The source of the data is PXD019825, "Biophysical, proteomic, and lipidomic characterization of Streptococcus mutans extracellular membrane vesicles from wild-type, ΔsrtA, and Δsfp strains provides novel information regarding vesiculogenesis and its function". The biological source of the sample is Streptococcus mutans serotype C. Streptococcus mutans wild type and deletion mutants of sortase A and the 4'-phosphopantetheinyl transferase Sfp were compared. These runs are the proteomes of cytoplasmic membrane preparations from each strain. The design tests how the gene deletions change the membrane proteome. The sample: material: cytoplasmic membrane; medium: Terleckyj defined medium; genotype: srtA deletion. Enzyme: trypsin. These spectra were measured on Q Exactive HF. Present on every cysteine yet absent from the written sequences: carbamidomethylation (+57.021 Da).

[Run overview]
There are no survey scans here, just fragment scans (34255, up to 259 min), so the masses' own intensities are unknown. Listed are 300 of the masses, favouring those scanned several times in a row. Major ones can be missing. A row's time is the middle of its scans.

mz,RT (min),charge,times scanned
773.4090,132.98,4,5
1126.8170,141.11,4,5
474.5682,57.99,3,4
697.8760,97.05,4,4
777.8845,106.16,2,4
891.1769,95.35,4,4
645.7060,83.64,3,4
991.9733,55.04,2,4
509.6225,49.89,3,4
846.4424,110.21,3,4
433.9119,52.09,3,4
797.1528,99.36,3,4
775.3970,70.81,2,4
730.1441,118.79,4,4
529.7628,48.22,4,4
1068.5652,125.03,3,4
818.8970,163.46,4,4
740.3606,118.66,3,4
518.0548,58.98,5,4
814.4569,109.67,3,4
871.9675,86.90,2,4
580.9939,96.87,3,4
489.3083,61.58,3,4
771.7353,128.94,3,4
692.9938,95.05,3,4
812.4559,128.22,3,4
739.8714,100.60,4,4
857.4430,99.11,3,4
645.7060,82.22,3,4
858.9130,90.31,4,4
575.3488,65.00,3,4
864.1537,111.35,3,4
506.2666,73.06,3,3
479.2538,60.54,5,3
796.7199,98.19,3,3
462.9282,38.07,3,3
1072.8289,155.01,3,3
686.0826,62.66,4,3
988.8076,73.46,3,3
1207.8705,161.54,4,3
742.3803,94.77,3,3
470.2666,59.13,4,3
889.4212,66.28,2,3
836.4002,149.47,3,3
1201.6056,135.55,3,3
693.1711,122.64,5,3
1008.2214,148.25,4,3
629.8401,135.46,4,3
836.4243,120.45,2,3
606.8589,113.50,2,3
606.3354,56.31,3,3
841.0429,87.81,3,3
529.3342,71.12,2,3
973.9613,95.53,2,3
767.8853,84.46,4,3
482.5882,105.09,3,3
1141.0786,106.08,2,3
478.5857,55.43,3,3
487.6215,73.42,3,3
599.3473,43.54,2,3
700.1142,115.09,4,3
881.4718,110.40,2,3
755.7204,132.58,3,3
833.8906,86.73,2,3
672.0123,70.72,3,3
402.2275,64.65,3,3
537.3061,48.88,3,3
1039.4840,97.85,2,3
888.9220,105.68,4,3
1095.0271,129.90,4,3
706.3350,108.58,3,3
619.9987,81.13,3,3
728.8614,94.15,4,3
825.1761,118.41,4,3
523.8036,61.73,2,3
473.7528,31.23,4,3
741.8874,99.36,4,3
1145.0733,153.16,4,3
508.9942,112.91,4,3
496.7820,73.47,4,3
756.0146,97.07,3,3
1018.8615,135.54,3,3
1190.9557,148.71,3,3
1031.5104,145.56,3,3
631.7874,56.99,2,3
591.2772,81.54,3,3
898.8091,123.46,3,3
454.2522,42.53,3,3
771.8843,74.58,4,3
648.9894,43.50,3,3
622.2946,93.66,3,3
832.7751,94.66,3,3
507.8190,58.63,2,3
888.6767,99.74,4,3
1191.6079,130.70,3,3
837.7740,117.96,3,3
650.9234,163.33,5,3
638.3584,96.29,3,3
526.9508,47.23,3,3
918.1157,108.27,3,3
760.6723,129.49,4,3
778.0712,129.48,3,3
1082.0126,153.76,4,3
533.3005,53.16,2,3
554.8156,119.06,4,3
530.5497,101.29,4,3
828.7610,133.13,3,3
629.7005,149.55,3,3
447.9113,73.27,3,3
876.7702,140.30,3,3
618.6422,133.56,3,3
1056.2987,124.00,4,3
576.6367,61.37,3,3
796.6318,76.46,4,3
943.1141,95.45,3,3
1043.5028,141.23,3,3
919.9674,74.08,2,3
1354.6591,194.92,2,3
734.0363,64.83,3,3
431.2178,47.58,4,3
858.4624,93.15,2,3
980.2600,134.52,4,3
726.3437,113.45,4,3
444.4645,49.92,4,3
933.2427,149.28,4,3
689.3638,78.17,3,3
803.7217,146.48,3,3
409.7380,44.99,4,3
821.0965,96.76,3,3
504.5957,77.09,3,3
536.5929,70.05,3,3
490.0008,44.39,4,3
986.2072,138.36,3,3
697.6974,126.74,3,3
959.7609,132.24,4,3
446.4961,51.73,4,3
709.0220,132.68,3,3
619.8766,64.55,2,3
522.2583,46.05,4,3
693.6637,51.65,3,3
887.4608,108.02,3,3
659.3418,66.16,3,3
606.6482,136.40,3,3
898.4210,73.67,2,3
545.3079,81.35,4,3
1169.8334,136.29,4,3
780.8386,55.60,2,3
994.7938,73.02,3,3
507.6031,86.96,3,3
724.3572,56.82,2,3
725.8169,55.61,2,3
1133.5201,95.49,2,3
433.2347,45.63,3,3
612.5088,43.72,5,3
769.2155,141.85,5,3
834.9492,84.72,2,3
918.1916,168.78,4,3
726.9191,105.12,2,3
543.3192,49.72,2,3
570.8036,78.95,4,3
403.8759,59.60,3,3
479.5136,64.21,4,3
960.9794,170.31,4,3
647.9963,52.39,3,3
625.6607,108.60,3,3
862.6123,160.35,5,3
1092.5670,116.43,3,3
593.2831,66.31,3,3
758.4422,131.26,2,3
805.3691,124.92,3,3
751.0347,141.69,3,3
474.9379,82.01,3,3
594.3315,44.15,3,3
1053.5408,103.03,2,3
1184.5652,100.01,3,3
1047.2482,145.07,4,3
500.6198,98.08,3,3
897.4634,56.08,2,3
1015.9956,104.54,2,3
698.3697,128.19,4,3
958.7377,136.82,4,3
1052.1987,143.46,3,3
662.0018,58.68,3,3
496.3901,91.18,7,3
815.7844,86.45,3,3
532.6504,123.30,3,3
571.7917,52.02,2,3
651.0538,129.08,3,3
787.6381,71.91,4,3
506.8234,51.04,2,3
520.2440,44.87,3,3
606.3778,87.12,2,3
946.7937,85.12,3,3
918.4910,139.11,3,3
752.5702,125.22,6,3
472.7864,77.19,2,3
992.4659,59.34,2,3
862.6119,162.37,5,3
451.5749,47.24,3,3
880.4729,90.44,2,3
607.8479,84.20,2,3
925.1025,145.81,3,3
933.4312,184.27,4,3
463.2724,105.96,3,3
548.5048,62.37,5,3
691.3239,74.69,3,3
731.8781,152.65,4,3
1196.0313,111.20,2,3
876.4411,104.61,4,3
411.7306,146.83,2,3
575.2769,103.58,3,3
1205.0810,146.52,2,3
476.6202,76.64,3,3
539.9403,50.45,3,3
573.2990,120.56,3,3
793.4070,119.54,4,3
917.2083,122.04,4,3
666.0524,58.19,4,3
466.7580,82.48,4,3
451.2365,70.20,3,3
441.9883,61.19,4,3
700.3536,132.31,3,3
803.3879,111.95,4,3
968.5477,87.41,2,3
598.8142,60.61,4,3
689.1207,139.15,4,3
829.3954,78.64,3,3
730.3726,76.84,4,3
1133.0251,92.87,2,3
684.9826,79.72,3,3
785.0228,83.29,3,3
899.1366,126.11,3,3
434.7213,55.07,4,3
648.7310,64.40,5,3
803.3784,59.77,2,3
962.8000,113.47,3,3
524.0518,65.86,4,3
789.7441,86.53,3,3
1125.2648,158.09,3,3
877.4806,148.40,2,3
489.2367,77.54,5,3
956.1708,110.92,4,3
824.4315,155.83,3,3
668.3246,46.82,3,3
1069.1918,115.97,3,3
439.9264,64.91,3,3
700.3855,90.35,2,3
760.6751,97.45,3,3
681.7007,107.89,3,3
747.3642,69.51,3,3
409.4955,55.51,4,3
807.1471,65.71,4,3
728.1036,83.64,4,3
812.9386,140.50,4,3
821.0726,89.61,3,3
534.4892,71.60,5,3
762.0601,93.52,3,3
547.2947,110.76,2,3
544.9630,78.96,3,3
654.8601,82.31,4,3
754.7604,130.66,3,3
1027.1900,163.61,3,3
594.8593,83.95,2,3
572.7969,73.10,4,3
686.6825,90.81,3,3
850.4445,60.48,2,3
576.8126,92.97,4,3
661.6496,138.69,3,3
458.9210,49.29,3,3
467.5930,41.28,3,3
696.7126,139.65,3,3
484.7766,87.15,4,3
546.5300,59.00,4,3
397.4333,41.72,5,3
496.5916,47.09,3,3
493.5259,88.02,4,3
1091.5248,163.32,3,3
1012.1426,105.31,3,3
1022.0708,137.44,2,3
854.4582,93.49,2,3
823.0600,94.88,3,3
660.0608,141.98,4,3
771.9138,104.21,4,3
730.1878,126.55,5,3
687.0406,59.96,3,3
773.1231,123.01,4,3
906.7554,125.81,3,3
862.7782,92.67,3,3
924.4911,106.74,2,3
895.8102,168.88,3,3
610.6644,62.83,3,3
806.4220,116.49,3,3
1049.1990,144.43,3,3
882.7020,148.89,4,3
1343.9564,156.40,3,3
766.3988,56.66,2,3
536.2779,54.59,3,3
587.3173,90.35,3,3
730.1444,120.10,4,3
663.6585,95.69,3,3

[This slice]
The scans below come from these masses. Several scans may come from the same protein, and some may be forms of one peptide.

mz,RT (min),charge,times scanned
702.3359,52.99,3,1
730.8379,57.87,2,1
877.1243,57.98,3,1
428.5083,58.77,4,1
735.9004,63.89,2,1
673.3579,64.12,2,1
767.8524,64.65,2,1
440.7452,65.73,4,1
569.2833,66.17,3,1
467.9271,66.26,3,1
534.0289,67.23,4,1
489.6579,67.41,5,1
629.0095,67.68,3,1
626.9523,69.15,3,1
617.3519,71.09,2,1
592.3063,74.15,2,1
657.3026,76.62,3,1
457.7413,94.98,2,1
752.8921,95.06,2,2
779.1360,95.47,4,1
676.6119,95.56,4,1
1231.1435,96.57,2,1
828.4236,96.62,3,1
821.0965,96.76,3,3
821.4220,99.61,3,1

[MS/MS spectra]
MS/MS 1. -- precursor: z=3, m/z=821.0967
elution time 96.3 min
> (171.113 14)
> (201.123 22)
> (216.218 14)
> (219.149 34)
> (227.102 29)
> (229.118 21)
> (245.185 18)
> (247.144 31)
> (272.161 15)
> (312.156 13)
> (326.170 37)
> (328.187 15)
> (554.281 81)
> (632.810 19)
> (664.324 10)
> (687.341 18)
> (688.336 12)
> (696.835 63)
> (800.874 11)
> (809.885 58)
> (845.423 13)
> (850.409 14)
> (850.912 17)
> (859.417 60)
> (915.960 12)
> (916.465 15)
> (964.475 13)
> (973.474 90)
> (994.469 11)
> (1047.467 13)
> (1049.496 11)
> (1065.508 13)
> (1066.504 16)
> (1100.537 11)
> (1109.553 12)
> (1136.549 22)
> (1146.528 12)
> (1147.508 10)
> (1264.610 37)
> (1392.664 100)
What each peak is: {"y2 +LI": 245.185, "b2 +VF": 247.144, "b9": 994.469, "b10 +A": 1065.508, "b11 +A": 1136.549, "b12 +Q": 1264.610, "b12²⁺": 632.810, "b13 +Q": 1392.664, "b13²⁺": 696.835, "b15²⁺ +PE": 809.885, "b16²⁺ +V": 859.417, "b17²⁺ +L": 915.960, "b18²⁺ +D": 973.474, "b15-H2O²⁺": 800.874, "b16-H2O²⁺": 850.409, "b16-NH3²⁺": 850.912, "b18-H2O²⁺": 964.475, "b21-NH3²⁺": 1100.537, "a2": 219.149, "int GL": 171.113, "int EV-CO": 201.123, "int PE": 227.102, "int EV": 229.118, "int ITG": 272.161, "int PEV": 326.170, "int VLD": 328.187, "int PEVLD": 554.281, "b17²⁺+i": 916.465, "b10+i": 1066.504}
Possible peptides:
* VFVGSEHTHAAQQPEVLDITGLI | 99%
Source protein: Large ribosomal subunit protein uL13 (rplM, A0AAX1K2P0)

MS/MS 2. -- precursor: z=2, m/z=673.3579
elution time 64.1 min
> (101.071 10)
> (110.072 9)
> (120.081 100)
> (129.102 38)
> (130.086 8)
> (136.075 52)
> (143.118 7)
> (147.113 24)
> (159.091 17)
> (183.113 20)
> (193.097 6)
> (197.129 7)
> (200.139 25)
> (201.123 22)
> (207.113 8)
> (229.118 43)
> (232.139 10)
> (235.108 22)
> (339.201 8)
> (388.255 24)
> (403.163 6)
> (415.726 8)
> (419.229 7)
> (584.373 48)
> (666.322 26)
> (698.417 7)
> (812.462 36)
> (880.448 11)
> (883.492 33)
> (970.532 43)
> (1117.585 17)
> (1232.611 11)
What each peak is: {"y1 +K": 147.113, "y4 +AAV": 388.255, "y6 +PV": 584.373, "y7 +N": 698.417, "y8 +N": 812.462, "y9 +A": 883.492, "y10 +S": 970.532, "y11 +F": 1117.585, "y12 +D": 1232.611, "b2 +ID": 229.118, "y1-H2O": 129.102, "y1-NH3": 130.086, "a2": 201.123, "int PV": 197.129, "int FS-CO": 207.113, "int FS": 235.108, "int PVAA": 339.201, "imm F": 120.081}
Possible peptides:
* IDFSANNPVAAVK | 99%
Source protein: NCS2 family permease (IGS65_005830, A0AAX1K1M6)

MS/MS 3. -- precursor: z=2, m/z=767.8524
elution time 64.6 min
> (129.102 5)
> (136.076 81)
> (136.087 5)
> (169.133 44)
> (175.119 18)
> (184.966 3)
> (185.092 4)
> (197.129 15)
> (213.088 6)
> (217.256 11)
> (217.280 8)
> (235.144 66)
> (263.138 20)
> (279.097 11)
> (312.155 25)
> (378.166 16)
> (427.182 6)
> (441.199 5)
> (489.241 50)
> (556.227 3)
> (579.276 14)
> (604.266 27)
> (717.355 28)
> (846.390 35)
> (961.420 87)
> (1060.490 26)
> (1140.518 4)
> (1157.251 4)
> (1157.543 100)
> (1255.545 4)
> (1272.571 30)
What each peak is: {"y1 +R": 175.119, "y4 +GQE": 489.241, "y5 +D": 604.266, "y6 +L": 717.355, "y7 +E": 846.390, "y8 +D": 961.420, "y9 +V": 1060.490, "y10 +P": 1157.543, "y10²⁺": 579.276, "y11 +D": 1272.571, "b2 +VY": 263.138, "b3 +D": 378.166, "y10-NH3": 1140.518, "y11-NH3": 1255.545, "a2": 235.144, "int PV-CO": 169.133, "int DP-CO": 185.092, "int PV": 197.129, "int DP": 213.088, "int YD": 279.097, "int DPV": 312.155, "int DPVD": 427.182, "int PVDE": 441.199, "imm Y": 136.076}
Possible peptides:
* VYDPVDELDGQER | 99%
Source protein: Oligopeptide transport ATP-binding protein OppF (oppF, P72479)

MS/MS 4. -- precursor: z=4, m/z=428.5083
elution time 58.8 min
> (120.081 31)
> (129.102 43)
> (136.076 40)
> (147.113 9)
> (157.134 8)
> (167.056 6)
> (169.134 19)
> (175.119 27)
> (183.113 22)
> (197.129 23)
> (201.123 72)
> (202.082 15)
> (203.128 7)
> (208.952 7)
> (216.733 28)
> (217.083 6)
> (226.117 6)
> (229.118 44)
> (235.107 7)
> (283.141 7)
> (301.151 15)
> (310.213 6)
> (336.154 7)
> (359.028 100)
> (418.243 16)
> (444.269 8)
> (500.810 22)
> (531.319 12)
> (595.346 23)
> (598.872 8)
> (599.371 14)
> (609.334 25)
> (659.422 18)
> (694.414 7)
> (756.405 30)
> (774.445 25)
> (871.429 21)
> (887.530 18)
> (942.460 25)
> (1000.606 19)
What each peak is: {"y1 +R": 175.119, "y3 +KD": 418.243, "y4 +I": 531.319, "y5 +K": 659.422, "y6 +D": 774.445, "y7 +L": 887.530, "y7²⁺": 444.269, "y8 +L": 1000.606, "y8²⁺": 500.810, "y10²⁺ +PV": 598.872, "b3 +VSN": 301.151, "b3-H2O": 283.141, "int PVL": 310.213}
Possible peptides:
* VSNLTPVLLDKIKDR | 99%
Source protein: Replication restart protein PriA (priA, Q8CWY3)

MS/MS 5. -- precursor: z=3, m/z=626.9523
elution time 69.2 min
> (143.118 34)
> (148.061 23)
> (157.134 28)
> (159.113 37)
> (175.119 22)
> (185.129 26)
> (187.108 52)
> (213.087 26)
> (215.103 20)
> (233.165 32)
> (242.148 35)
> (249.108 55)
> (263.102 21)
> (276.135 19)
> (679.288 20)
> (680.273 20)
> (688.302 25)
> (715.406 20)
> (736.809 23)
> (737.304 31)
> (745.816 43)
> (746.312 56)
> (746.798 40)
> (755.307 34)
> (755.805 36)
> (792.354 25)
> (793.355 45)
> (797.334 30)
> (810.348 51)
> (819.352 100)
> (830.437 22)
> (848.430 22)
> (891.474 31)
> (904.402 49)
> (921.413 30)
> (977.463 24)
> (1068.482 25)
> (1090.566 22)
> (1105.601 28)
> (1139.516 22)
What each peak is: no assignments
Possible peptides: unknown

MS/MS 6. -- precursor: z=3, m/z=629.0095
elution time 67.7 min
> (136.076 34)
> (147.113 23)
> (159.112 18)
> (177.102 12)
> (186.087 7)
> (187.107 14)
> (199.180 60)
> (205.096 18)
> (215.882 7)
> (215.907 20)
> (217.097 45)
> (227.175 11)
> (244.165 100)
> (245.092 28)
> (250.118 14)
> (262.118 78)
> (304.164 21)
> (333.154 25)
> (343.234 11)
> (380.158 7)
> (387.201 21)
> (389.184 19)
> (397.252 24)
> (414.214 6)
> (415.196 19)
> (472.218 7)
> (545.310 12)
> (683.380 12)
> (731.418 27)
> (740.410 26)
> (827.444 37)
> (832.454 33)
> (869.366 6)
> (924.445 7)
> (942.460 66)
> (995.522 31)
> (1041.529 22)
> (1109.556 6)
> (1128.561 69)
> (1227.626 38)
What each peak is: {"y1 +K": 147.113, "y3 +HL": 397.252, "y6 +SAQ": 683.380, "y7 +G": 740.410, "y8 +S": 827.444, "y9 +D": 942.460, "y10 +V": 1041.529, "y11 +S": 1128.561, "y12 +V": 1227.626, "b2 +LL": 227.175, "y9-H2O": 924.445, "a2": 199.180, "int GFV": 304.164, "int QGF": 333.154}
Possible peptides:
* LLQGFVVSVDSGSAQHLK | 99%
Source protein: Replication restart protein PriA (priA, Q8CWY3)
Likely also present: FNYTSVMAVPK, 2+, precursor 628.82. Ions: y2 244.165, b2 262.118, y3 343.234, y5 545.310, y8 832.454, y9 995.522, y10 1109.556

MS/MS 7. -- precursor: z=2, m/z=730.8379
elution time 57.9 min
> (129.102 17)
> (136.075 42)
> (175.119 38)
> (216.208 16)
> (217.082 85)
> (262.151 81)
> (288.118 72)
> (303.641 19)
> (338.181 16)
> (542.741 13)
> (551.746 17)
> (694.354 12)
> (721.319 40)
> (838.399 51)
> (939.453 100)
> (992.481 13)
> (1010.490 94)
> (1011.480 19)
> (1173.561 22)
What each peak is: {"y1 +R": 175.119, "y2 +S": 262.151, "y6": 694.354, "y8 +GS": 838.399, "y9 +T": 939.453, "y10 +A": 1010.490, "y11 +Y": 1173.561, "b2 +TD": 217.082, "b3 +A": 288.118, "y10-H2O": 992.481, "imm Y": 136.075}
Possible peptides:
* TDAYATGSGFLDSR | 99%
Source protein: LysR family transcriptional regulator (IGS65_003870, A0AAX1K538)

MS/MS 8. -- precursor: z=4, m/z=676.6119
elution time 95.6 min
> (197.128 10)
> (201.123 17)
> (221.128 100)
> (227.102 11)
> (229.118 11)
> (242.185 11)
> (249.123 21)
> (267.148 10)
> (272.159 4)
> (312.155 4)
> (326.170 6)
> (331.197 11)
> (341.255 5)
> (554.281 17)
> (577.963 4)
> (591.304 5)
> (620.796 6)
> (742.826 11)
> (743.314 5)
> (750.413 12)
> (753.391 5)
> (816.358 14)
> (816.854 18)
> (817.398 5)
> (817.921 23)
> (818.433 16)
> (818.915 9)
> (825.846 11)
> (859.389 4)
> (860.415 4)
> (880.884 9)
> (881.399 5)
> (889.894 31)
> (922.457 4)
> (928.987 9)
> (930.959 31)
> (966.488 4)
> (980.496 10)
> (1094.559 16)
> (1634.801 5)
Against scan 1, the neutral mass is about 242.15 Da heavier. Shifted by that mass, divided by the ion's charge: scan 1's b13 to 1634.801 (b15 here), b13²⁺ to 817.921 (b15²⁺ here), b15²⁺ to 930.959 (b17²⁺ here), b16²⁺ to 980.496 (b18²⁺ here), b18²⁺ to 1094.559 (b20²⁺ here).
What each peak is: {"b2 +LK": 242.185, "b3 +V": 341.255, "b14²⁺": 753.391, "b15 +Q[+0.9840]": 1634.801, "b15²⁺": 817.921, "b16³⁺ +P": 577.963, "b17²⁺ +E": 930.959, "b18²⁺ +V": 980.496, "b20²⁺ +LD": 1094.559, "b17-NH3²⁺": 922.457, "int ITG": 272.159, "int PEV": 326.170, "int PEVLD": 554.281}
Possible peptides:
* LKVFVGSEHTHAAQQ[+0.9840]PEVLDITGLI | 75%
* LKVFVGSEHTHAAQ[+0.9840]QPEVLDITGLI | 10%
Source protein: Large ribosomal subunit protein uL13 (rplM, A0AAX1K2P0)

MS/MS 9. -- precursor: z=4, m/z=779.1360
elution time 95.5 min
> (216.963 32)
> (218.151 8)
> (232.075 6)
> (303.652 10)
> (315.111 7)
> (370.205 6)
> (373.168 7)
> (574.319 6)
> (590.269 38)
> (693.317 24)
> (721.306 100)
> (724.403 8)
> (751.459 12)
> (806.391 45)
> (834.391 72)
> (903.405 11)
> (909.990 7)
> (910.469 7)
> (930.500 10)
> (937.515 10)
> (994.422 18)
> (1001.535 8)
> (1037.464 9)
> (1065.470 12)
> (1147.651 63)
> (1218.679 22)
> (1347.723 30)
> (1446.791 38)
What each peak is: no assignments
Possible peptides: none found
A peptide near this m/z would explain some peaks: RFDNGMICATENSAVVEAPIYKEWLAK, 4+, precursor 778.89. Ions: y2 218.151, b5 590.269, b6 721.306, b7 834.391, y7 937.515, b8 994.422, y9 1147.651, y11 1347.723, y12 1446.791

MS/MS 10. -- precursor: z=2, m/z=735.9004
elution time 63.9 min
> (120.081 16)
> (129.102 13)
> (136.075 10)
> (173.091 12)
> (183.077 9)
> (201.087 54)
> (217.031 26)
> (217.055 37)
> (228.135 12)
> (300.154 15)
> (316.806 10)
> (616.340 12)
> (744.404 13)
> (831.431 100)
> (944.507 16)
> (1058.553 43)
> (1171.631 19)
What each peak is: {"y5": 616.340, "y6 +Q": 744.404, "y7 +S": 831.431, "y8 +I": 944.507, "y9 +N": 1058.553, "y10 +L": 1171.631, "b2 +EA": 201.087, "b3 +V": 300.154, "b2-H2O": 183.077, "a2": 173.091, "int LN": 228.135}
Possible peptides:
* EAVLNISQVEVNR | 99%
Source protein: Replication restart protein PriA (priA, Q8CWY3)

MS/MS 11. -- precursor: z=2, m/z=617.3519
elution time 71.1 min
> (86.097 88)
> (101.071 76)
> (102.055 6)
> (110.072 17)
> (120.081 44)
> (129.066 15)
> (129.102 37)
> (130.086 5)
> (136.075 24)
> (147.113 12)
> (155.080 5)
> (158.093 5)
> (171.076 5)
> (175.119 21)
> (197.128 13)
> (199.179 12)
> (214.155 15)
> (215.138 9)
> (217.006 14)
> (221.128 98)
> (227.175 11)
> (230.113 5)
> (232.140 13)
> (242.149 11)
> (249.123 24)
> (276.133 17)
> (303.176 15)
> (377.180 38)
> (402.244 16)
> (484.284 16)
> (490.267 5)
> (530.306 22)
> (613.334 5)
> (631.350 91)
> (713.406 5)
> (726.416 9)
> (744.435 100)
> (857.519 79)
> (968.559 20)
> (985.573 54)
What each peak is: {"y1 +R": 175.119, "y2 +G": 232.140, "y3 +A": 303.176, "y4 +V": 402.244, "y5 +Q": 530.306, "y6 +T": 631.350, "y7 +L": 744.435, "y8 +L": 857.519, "y9 +Q": 985.573, "b2 +TF": 249.123, "b3 +Q": 377.180, "b4 +L": 490.267, "y1-NH3": 158.093, "y6-H2O": 613.334, "y9-NH3": 968.559, "y9-H2O²⁺": 484.284, "a2": 221.128, "int AG": 129.066, "int LT-H2O": 197.128, "int LL-CO": 199.179, "int QL-CO": 214.155, "int LT": 215.138, "int LL": 227.175, "int TQ": 230.113, "int QL": 242.149, "int FQ": 276.133, "imm L/I": 86.097, "imm Q": 101.071, "imm F": 120.081}
Possible peptides:
* TFQLLTQVAGR | 99%
Source protein: Replication restart protein PriA (priA, Q8CWY3)

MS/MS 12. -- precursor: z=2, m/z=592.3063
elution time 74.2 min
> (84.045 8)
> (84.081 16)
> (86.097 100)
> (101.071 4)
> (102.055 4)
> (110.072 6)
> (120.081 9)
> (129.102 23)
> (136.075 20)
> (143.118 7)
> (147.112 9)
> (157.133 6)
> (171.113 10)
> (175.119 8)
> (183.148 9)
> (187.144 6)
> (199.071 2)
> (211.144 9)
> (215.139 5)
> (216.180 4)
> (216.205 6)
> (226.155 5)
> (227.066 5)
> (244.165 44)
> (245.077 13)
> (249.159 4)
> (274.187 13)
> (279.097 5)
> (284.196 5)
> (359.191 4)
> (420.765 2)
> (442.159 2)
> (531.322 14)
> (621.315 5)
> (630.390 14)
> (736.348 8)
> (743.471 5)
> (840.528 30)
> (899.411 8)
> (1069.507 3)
What each peak is: no assignments
Possible peptides: no peptide assigned

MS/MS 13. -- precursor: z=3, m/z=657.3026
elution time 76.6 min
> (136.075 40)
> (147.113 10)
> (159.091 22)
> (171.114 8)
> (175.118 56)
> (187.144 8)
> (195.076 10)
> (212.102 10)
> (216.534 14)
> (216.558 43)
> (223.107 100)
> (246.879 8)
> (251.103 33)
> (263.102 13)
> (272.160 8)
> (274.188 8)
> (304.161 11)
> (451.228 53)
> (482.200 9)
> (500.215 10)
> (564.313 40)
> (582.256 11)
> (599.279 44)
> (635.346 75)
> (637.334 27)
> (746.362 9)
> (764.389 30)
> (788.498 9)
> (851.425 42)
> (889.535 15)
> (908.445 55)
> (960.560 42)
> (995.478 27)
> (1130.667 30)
What each peak is: {"y1 +R": 175.118, "y2 +E": 304.161, "y3 +F": 451.228, "y4 +L": 564.313, "y5 +A": 635.346, "y6 +E": 764.389, "y7 +S": 851.425, "y8 +G": 908.445, "y9 +S": 995.478, "b2 +NP": 212.102, "b6": 599.279, "b2-NH3": 195.076, "b5-H2O": 482.200, "b6-NH3": 582.256, "int FD": 263.102}
Possible peptides:
* NPSSNVFDNSGSEALFER | 99%
Source protein: Protein-export membrane protein SecG (secG, A0AAX1K312)

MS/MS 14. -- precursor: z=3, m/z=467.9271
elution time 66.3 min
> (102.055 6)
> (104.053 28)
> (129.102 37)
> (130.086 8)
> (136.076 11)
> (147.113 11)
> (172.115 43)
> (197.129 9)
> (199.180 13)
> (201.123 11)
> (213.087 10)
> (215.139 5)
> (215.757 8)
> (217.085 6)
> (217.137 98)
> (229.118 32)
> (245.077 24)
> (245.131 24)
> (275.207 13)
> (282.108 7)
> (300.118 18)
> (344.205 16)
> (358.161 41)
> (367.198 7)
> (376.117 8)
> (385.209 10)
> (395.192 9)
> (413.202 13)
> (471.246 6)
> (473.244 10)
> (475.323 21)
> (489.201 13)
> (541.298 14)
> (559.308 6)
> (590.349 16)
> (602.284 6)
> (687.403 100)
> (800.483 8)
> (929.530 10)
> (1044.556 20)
What each peak is: {"y1 +K": 147.113, "y2 +K": 275.207, "y4 +SL": 475.323, "y5 +D": 590.349, "y6 +P": 687.403, "y6²⁺": 344.205, "y7 +I": 800.483, "y8 +E": 929.530, "y9 +D": 1044.556, "b2 +MI": 245.131, "b4 +ID": 473.244, "b5 +E": 602.284, "y1-H2O": 129.102, "y1-NH3": 130.086, "a2": 217.137, "int SL": 201.123, "int PD": 213.087, "int ID": 229.118, "int DE": 245.077, "int PDS-H2O": 282.108, "int PDS": 300.118, "int IDE": 358.161, "int IPDS": 413.202, "int IIDE": 471.246, "int PDSLK": 541.298, "imm E": 102.055, "imm M": 104.053}
Possible peptides:
* MIIDEIPDSLKK | 99%
Source protein: NCS2 family permease (IGS65_005830, A0AAX1K1M6)

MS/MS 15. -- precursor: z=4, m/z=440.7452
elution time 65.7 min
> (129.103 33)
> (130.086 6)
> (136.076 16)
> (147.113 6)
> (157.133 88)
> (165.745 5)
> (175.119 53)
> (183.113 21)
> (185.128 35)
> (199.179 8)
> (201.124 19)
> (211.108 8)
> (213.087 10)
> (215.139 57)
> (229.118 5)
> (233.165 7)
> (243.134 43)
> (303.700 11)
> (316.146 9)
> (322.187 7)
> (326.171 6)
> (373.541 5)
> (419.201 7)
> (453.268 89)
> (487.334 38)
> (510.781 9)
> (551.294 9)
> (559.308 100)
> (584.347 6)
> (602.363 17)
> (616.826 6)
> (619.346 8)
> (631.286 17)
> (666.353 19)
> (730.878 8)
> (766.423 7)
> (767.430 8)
What each peak is: {"y1 +R": 175.119, "y5": 559.308, "y11²⁺": 666.353, "y13²⁺ +SI": 766.423, "b2 +LD": 229.118, "b3 +S": 316.146, "b2-H2O": 211.108, "a2": 201.124}
Possible peptides:
* LDSIFRELNLMGVPR | 90%
Source protein: Coenzyme PQQ synthesis protein (SMU_1508c, Q8DT69)

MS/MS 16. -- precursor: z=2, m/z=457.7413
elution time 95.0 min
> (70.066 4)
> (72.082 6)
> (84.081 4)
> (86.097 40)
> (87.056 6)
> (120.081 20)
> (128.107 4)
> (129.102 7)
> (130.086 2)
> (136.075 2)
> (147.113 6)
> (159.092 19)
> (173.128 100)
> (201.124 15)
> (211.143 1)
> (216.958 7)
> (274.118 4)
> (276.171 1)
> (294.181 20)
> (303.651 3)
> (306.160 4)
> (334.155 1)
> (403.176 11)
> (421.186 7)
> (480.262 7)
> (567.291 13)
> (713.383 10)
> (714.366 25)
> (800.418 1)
What each peak is: {"y1 +K": 147.113, "y2 +F": 294.181, "y3 +W": 480.262, "y4 +S": 567.291, "y5 +F": 714.366, "b2 +SL": 201.124, "y1-H2O": 129.102, "y1-NH3": 130.086, "y2-H2O": 276.171, "a2": 173.128, "int SW": 274.118, "int WF-CO": 306.160, "int WF": 334.155, "int FSW-H2O": 403.176, "int FSW": 421.186, "imm K-NH3": 84.081, "imm L/I": 86.097, "imm F": 120.081, "imm W": 159.092}
Possible peptides:
* SLFSWFK | 99%
Source protein: Uncharacterized protein (SMU_794, Q8DUU9)

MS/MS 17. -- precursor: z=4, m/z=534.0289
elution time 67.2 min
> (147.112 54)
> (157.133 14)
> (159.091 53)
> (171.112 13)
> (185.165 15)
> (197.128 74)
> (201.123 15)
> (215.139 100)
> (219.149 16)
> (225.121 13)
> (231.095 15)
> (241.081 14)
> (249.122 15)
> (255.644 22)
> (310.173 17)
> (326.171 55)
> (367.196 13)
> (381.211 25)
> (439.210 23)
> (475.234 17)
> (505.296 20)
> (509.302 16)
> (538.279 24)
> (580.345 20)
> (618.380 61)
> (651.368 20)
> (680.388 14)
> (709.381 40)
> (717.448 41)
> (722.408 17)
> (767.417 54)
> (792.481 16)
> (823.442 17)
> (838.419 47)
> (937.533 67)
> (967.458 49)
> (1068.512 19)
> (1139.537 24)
What each peak is: {"y1 +K": 147.112, "y2 +Y": 310.173, "y3 +A": 381.211, "y4 +K": 509.302, "y5 +A": 580.345, "y6 +E": 709.381, "y7 +E": 838.419, "y8 +E": 967.458, "y9 +T": 1068.512, "y10 +A": 1139.537, "y8-H2O²⁺": 475.234, "b2-H2O": 225.121, "b3-H2O": 326.171, "a2": 215.139, "int TE": 231.095}
Possible peptides:
* EITPGHFVLATEEEAKAYK | 99%
Source protein: Oligopeptide transport ATP-binding protein OppF (oppF, P72479)
Likely also present: MGISTVLGYK, 2+, precursor 534.79. Ions: y3 367.196, y6 680.388, y7 767.417, y9 937.533

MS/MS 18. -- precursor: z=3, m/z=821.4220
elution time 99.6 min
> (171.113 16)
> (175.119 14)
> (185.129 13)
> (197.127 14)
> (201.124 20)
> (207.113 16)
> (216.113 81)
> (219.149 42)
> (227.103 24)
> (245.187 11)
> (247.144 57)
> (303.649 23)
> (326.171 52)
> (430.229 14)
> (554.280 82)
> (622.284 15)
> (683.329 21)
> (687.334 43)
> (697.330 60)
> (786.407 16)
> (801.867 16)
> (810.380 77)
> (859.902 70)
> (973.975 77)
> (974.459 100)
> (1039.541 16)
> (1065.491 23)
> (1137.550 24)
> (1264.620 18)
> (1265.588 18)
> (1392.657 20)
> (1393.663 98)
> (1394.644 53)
What each peak is: {"y2 +LI": 245.187, "b2 +VF": 247.144, "b10": 1065.491, "b12 +AQ": 1264.620, "b13 +Q[+0.9840]": 1393.663, "b13²⁺": 697.330, "b15²⁺ +PE": 810.380, "b16²⁺ +V": 859.902, "b18²⁺ +LD": 973.975, "b15-NH3²⁺": 801.867, "a2": 219.149, "int GL": 171.113, "int Q[+0.9840]P": 227.103, "int PEV": 326.171}
Possible peptides:
* VFVGSEHTHAAQQ[+0.9840]PEVLDITGLI | 50%
* VFVGSEHTHAAQ[+0.9840]QPEVLDITGLI | 25%
Source protein: Large ribosomal subunit protein uL13 (rplM, A0AAX1K2P0), if the peptide is right

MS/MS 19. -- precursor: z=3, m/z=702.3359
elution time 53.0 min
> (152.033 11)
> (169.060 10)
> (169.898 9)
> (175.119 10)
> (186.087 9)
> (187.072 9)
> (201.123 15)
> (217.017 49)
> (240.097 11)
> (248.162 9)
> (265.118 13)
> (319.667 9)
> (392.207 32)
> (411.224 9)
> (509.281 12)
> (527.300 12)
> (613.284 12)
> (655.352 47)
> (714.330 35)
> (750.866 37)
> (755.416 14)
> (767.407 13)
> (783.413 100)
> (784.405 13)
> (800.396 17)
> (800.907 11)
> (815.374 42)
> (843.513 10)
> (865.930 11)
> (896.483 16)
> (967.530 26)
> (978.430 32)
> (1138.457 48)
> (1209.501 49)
What each peak is: no assignments
Possible peptides: unknown

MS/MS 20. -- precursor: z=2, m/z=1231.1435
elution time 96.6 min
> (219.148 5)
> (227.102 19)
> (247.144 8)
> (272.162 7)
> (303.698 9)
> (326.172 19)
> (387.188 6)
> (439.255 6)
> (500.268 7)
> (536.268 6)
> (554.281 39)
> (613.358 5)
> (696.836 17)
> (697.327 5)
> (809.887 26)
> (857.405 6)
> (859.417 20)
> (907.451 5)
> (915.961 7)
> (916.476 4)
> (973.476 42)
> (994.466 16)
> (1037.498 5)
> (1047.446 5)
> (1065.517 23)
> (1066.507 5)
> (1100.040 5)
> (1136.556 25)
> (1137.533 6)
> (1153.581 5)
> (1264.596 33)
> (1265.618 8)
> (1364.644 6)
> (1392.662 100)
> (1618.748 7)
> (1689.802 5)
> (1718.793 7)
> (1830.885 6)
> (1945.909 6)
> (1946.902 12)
Same neutral mass as scan 1, at another charge and at about the same time. Shared peaks include scan 1's b11, b12, b13, b13²⁺, b15²⁺, b16²⁺, b17²⁺ and b18²⁺.
What each peak is: {"b2 +VF": 247.144, "b8": 857.405, "b9 +H": 994.466, "b10 +A": 1065.517, "b11 +A": 1136.556, "b12 +Q": 1264.596, "b13 +Q": 1392.662, "b13²⁺": 696.836, "b15 +PE": 1618.748, "b15²⁺": 809.887, "b16²⁺ +V": 859.417, "b17 +L": 1830.885, "b17²⁺": 915.961, "b18 +D": 1945.909, "b18²⁺": 973.476, "y6-H2O": 613.358, "b17-NH3²⁺": 907.451, "b21-H2O²⁺": 1100.040, "a2": 219.148, "int PE": 227.102, "int ITG": 272.162, "int PEV": 326.172, "int DITG": 387.188, "int PEVL": 439.255, "int PEVLD": 554.281, "b18+i": 1946.902}
Possible peptides:
* VFVGSEHTHAAQQPEVLDITGLI | 99%
Source protein: Large ribosomal subunit protein uL13 (rplM, A0AAX1K2P0)

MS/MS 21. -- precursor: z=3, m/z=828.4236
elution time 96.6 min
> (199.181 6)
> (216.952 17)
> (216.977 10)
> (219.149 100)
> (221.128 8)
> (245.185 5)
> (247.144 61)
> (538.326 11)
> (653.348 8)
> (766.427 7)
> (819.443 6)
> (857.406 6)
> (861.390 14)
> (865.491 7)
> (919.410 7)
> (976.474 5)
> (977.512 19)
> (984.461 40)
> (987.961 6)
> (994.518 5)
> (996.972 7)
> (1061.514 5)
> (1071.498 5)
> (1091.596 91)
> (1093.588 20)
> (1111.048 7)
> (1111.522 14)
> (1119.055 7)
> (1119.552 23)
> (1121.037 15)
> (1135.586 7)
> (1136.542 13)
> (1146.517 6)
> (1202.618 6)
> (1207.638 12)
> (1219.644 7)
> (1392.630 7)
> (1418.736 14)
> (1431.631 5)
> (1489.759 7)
Relative to scan 20, this peptide measures about 21.98 Da heavier. Recurring here: scan 20's b2, b8 and b11. Shifted by that mass, divided by the ion's charge: scan 20's b18²⁺ to 984.461.
What each peak is: {"y2 +LI": 245.185, "y6": 653.348, "y7 +L": 766.427, "y8 +V": 865.491, "y9 +E": 994.518, "y10 +P": 1091.596, "y11 +Q": 1219.644, "y13 +AQ": 1418.736, "y14 +A": 1489.759, "y21²⁺": 1119.055, "b2 +VF": 247.144, "b8": 857.406, "b11 +HAA": 1136.542, "b13 +QQ": 1392.630, "b18²⁺": 984.461, "y11-NH3": 1202.618, "b9-H2O": 976.474, "b21-H2O²⁺": 1111.048, "b21-NH3²⁺": 1111.522, "a2": 219.149}
Possible peptides:
* VFVGSEHTHAAQQPEVLDITGLI plus a sodium ion in place of a proton (+21.982 Da), site not determined | 90%
Source protein: Large ribosomal subunit protein uL13 (rplM, A0AAX1K2P0)

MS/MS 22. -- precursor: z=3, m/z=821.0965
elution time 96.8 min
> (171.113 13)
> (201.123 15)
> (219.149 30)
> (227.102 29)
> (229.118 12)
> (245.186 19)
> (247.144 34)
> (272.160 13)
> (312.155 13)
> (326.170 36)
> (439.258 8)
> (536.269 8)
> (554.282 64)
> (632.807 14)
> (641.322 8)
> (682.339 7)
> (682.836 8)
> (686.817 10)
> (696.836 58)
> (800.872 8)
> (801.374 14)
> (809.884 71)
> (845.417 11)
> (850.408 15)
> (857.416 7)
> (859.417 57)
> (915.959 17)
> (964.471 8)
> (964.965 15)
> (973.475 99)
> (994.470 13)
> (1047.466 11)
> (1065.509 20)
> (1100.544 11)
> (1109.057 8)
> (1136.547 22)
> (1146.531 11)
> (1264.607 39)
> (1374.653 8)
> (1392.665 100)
The same precursor as scan 1. Recurring here: that scan's b12²⁺, b13, b13²⁺, b15²⁺, b16²⁺, b17²⁺, b18²⁺ and y2.
What each peak is: {"y2 +LI": 245.186, "b2 +VF": 247.144, "b8": 857.416, "b9 +H": 994.470, "b10 +A": 1065.509, "b11 +A": 1136.547, "b12 +Q": 1264.607, "b12²⁺": 632.807, "b13 +Q": 1392.665, "b13²⁺": 696.836, "b15²⁺ +PE": 809.884, "b16²⁺ +V": 859.417, "b17²⁺ +L": 915.959, "b18²⁺ +D": 973.475, "b21²⁺ +ITG": 1109.057, "b13-H2O": 1374.653, "b15-H2O²⁺": 800.872, "b15-NH3²⁺": 801.374, "b16-H2O²⁺": 850.408, "b18-H2O²⁺": 964.471, "b18-NH3²⁺": 964.965, "b21-NH3²⁺": 1100.544, "a2": 219.149, "int GL": 171.113, "int EV-CO": 201.123, "int PE": 227.102, "int EV": 229.118, "int ITG": 272.160, "int PEV": 326.170, "int PEVL": 439.258, "int PEVLD": 554.282}
Possible peptides:
* VFVGSEHTHAAQQPEVLDITGLI | 99%
Source protein: Large ribosomal subunit protein uL13 (rplM, A0AAX1K2P0)

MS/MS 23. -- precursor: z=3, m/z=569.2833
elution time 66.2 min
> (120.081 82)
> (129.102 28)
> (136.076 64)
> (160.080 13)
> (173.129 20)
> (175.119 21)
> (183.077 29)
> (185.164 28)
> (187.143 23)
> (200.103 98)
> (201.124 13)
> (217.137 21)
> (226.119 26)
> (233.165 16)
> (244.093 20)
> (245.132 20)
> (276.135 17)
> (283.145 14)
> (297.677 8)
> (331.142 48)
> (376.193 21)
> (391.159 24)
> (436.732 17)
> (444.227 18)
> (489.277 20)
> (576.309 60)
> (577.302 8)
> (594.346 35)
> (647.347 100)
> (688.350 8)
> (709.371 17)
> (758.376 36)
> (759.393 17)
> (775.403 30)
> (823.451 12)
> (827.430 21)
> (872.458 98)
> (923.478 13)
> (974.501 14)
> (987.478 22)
What each peak is: {"y1 +R": 175.119, "y3 +NS": 376.193, "y4 +L": 489.277, "y5 +S": 576.309, "y6 +A": 647.347, "y7 +Q": 775.403, "y8 +P": 872.458, "y8²⁺": 436.732, "y9 +D": 987.478, "y12²⁺ +IFQ": 688.350, "b2 +AQ": 200.103, "b3 +M": 331.142, "b4 +I": 444.227, "y7-NH3": 758.376, "b2-NH3": 183.077, "int SL-CO": 173.129, "int SL": 201.124, "int MI-CO": 217.137, "int PQ": 226.119, "int QD": 244.093, "int MI": 245.132, "int FQ": 276.135, "int FQD": 391.159, "imm F": 120.081}
Possible peptides:
* AQMIFQDPQASLNSR | 99%
Source protein: Oligopeptide transport ATP-binding protein OppF (oppF, P72479)

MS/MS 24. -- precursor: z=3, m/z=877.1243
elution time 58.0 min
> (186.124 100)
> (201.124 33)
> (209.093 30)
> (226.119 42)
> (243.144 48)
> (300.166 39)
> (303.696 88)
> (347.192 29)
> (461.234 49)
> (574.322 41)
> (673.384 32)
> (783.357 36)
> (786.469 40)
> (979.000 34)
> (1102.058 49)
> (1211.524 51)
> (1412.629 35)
What each peak is: {"y3 +AEK": 347.192, "y4 +N": 461.234, "y5 +I": 574.322, "y6 +V": 673.384, "y7 +I": 786.469, "b2 +GK": 186.124, "b3 +N": 300.166, "b18²⁺": 979.000, "int KN": 243.144}
Possible peptides:
* GKNKPTFTPHTDTGDFVIVINAEK | 90%
Source protein: Large ribosomal subunit protein uL13 (rplM, A0AAX1K2P0)

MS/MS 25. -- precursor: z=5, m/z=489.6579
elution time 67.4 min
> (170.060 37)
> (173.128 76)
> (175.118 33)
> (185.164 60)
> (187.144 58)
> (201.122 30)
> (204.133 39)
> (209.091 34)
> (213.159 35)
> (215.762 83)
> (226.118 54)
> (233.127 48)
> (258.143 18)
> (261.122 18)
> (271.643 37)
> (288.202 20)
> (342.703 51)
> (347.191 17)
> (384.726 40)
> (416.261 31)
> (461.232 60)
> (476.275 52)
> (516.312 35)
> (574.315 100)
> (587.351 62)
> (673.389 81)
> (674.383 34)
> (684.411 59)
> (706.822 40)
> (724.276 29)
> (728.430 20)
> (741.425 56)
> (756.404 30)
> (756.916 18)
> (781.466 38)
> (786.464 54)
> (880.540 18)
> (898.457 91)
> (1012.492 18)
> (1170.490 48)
Against scan 24, this peptide measures about 185.10 Da lighter. The peaks in common include scan 24's y3, y4, y5, y6 and y7.
What each peak is: {"y3 +AEK": 347.191, "y4 +N": 461.232, "y5 +I": 574.315, "y6 +V": 673.389, "y7 +I": 786.464, "b13²⁺": 706.822, "y2-H2O": 258.143, "b2-NH3": 226.118}
Possible peptides:
* NKPTFTPHTDTGDFVIVINAEK | 90%
Source protein: Large ribosomal subunit protein uL13 (rplM, A0AAX1K2P0)

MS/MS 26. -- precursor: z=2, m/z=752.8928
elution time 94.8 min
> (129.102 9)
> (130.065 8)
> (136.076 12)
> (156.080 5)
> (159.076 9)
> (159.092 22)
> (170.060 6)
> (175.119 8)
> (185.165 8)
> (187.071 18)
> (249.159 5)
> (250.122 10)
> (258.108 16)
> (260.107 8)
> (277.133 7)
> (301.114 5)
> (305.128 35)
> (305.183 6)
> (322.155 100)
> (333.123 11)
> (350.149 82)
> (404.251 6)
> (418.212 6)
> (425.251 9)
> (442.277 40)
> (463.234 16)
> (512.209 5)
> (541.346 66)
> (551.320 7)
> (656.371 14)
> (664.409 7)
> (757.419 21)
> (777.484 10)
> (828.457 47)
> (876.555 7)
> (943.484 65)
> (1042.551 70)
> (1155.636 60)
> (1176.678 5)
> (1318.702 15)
What each peak is: {"y1 +R": 175.119, "y4 +PLG": 442.277, "y5 +V": 541.346, "y6 +D": 656.371, "y7 +T": 757.419, "y8 +A": 828.457, "y9 +D": 943.484, "y10 +V": 1042.551, "y11 +I": 1155.636, "y12 +Y": 1318.702, "b2 +WY": 350.149, "b3 +I": 463.234, "y4-NH3": 425.251, "a2": 322.155, "int DA-CO": 159.076, "int DA": 187.071, "imm Y": 136.076, "imm W": 159.092}
Possible peptides:
* WYIVDATDVPLGR | 99%
Source protein: Large ribosomal subunit protein uL13 (rplM, A0AAX1K2P0)

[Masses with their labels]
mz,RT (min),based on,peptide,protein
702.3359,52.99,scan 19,unknown,-
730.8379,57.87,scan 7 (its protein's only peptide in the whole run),TDAYATGSGFLDSR,LysR family transcriptional regulator (A0AAX1K538) (rests on one peptide)
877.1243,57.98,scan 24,GKNKPTFTPHTDTGDFVIVINAEK,rplM
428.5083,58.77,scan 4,VSNLTPVLLDKIKDR,priA
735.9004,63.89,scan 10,EAVLNISQVEVNR,priA
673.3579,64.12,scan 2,IDFSANNPVAAVK,NCS2 family permease (A0AAX1K1M6)
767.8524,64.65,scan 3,VYDPVDELDGQER,oppF
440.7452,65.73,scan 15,LDSIFRELNLMGVPR,Coenzyme PQQ synthesis protein (Q8DT69)
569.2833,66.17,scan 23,AQMIFQDPQASLNSR,oppF
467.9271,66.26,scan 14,MIIDEIPDSLKK,NCS2 family permease (A0AAX1K1M6)
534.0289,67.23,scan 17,EITPGHFVLATEEEAKAYK,oppF
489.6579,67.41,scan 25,NKPTFTPHTDTGDFVIVINAEK,rplM
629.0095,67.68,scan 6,LLQGFVVSVDSGSAQHLK,priA
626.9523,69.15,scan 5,unknown,-
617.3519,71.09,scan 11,TFQLLTQVAGR,priA
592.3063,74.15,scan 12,unknown,-
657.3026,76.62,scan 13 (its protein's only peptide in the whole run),NPSSNVFDNSGSEALFER,secG (rests on one peptide)
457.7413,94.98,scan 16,SLFSWFK,Uncharacterized protein (Q8DUU9)
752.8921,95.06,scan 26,WYIVDATDVPLGR,rplM
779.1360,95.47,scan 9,unknown,-
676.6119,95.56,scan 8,LKVFVGSEHTHAAQQ[+0.9840]PEVLDITGLI (site uncertain),rplM
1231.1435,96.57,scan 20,VFVGSEHTHAAQQPEVLDITGLI,rplM
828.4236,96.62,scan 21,"VFVGSEHTHAAQQPEVLDITGLI, carrying a sodium ion in place of a proton (+21.982 Da) at an undetermined site",rplM
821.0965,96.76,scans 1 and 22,VFVGSEHTHAAQQPEVLDITGLI,rplM
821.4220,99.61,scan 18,VFVGSEHTHAAQQ[+0.9840]PEVLDITGLI (only a guess),"rplM, if the peptide is right"

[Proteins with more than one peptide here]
- Scans 1, 8, 20, 21, 22, 24, 25 and 26: 5 peptides of Large ribosomal subunit protein uL13 (rplM, A0AAX1K2P0). These scans cover residues 17-29, 40-63 and 124-148 of its 148 residues. Scan 18 may belong here too.
- Scans 2 and 14: 2 peptides of NCS2 family permease (IGS65_005830, A0AAX1K1M6). These scans cover residues 121-132 and 238-250 of its 476 residues.
- Scans 3, 17 and 23: 3 peptides of Oligopeptide transport ATP-binding protein OppF (oppF, P72479). These scans cover residues 92-106, 272-284 and 288-306 of its 308 residues.
- Scans 4, 6, 10 and 11: 4 peptides of Replication restart protein PriA (priA, Q8CWY3). These scans cover residues 48-65, 230-242, 464-478 and 638-648 of its 794 residues.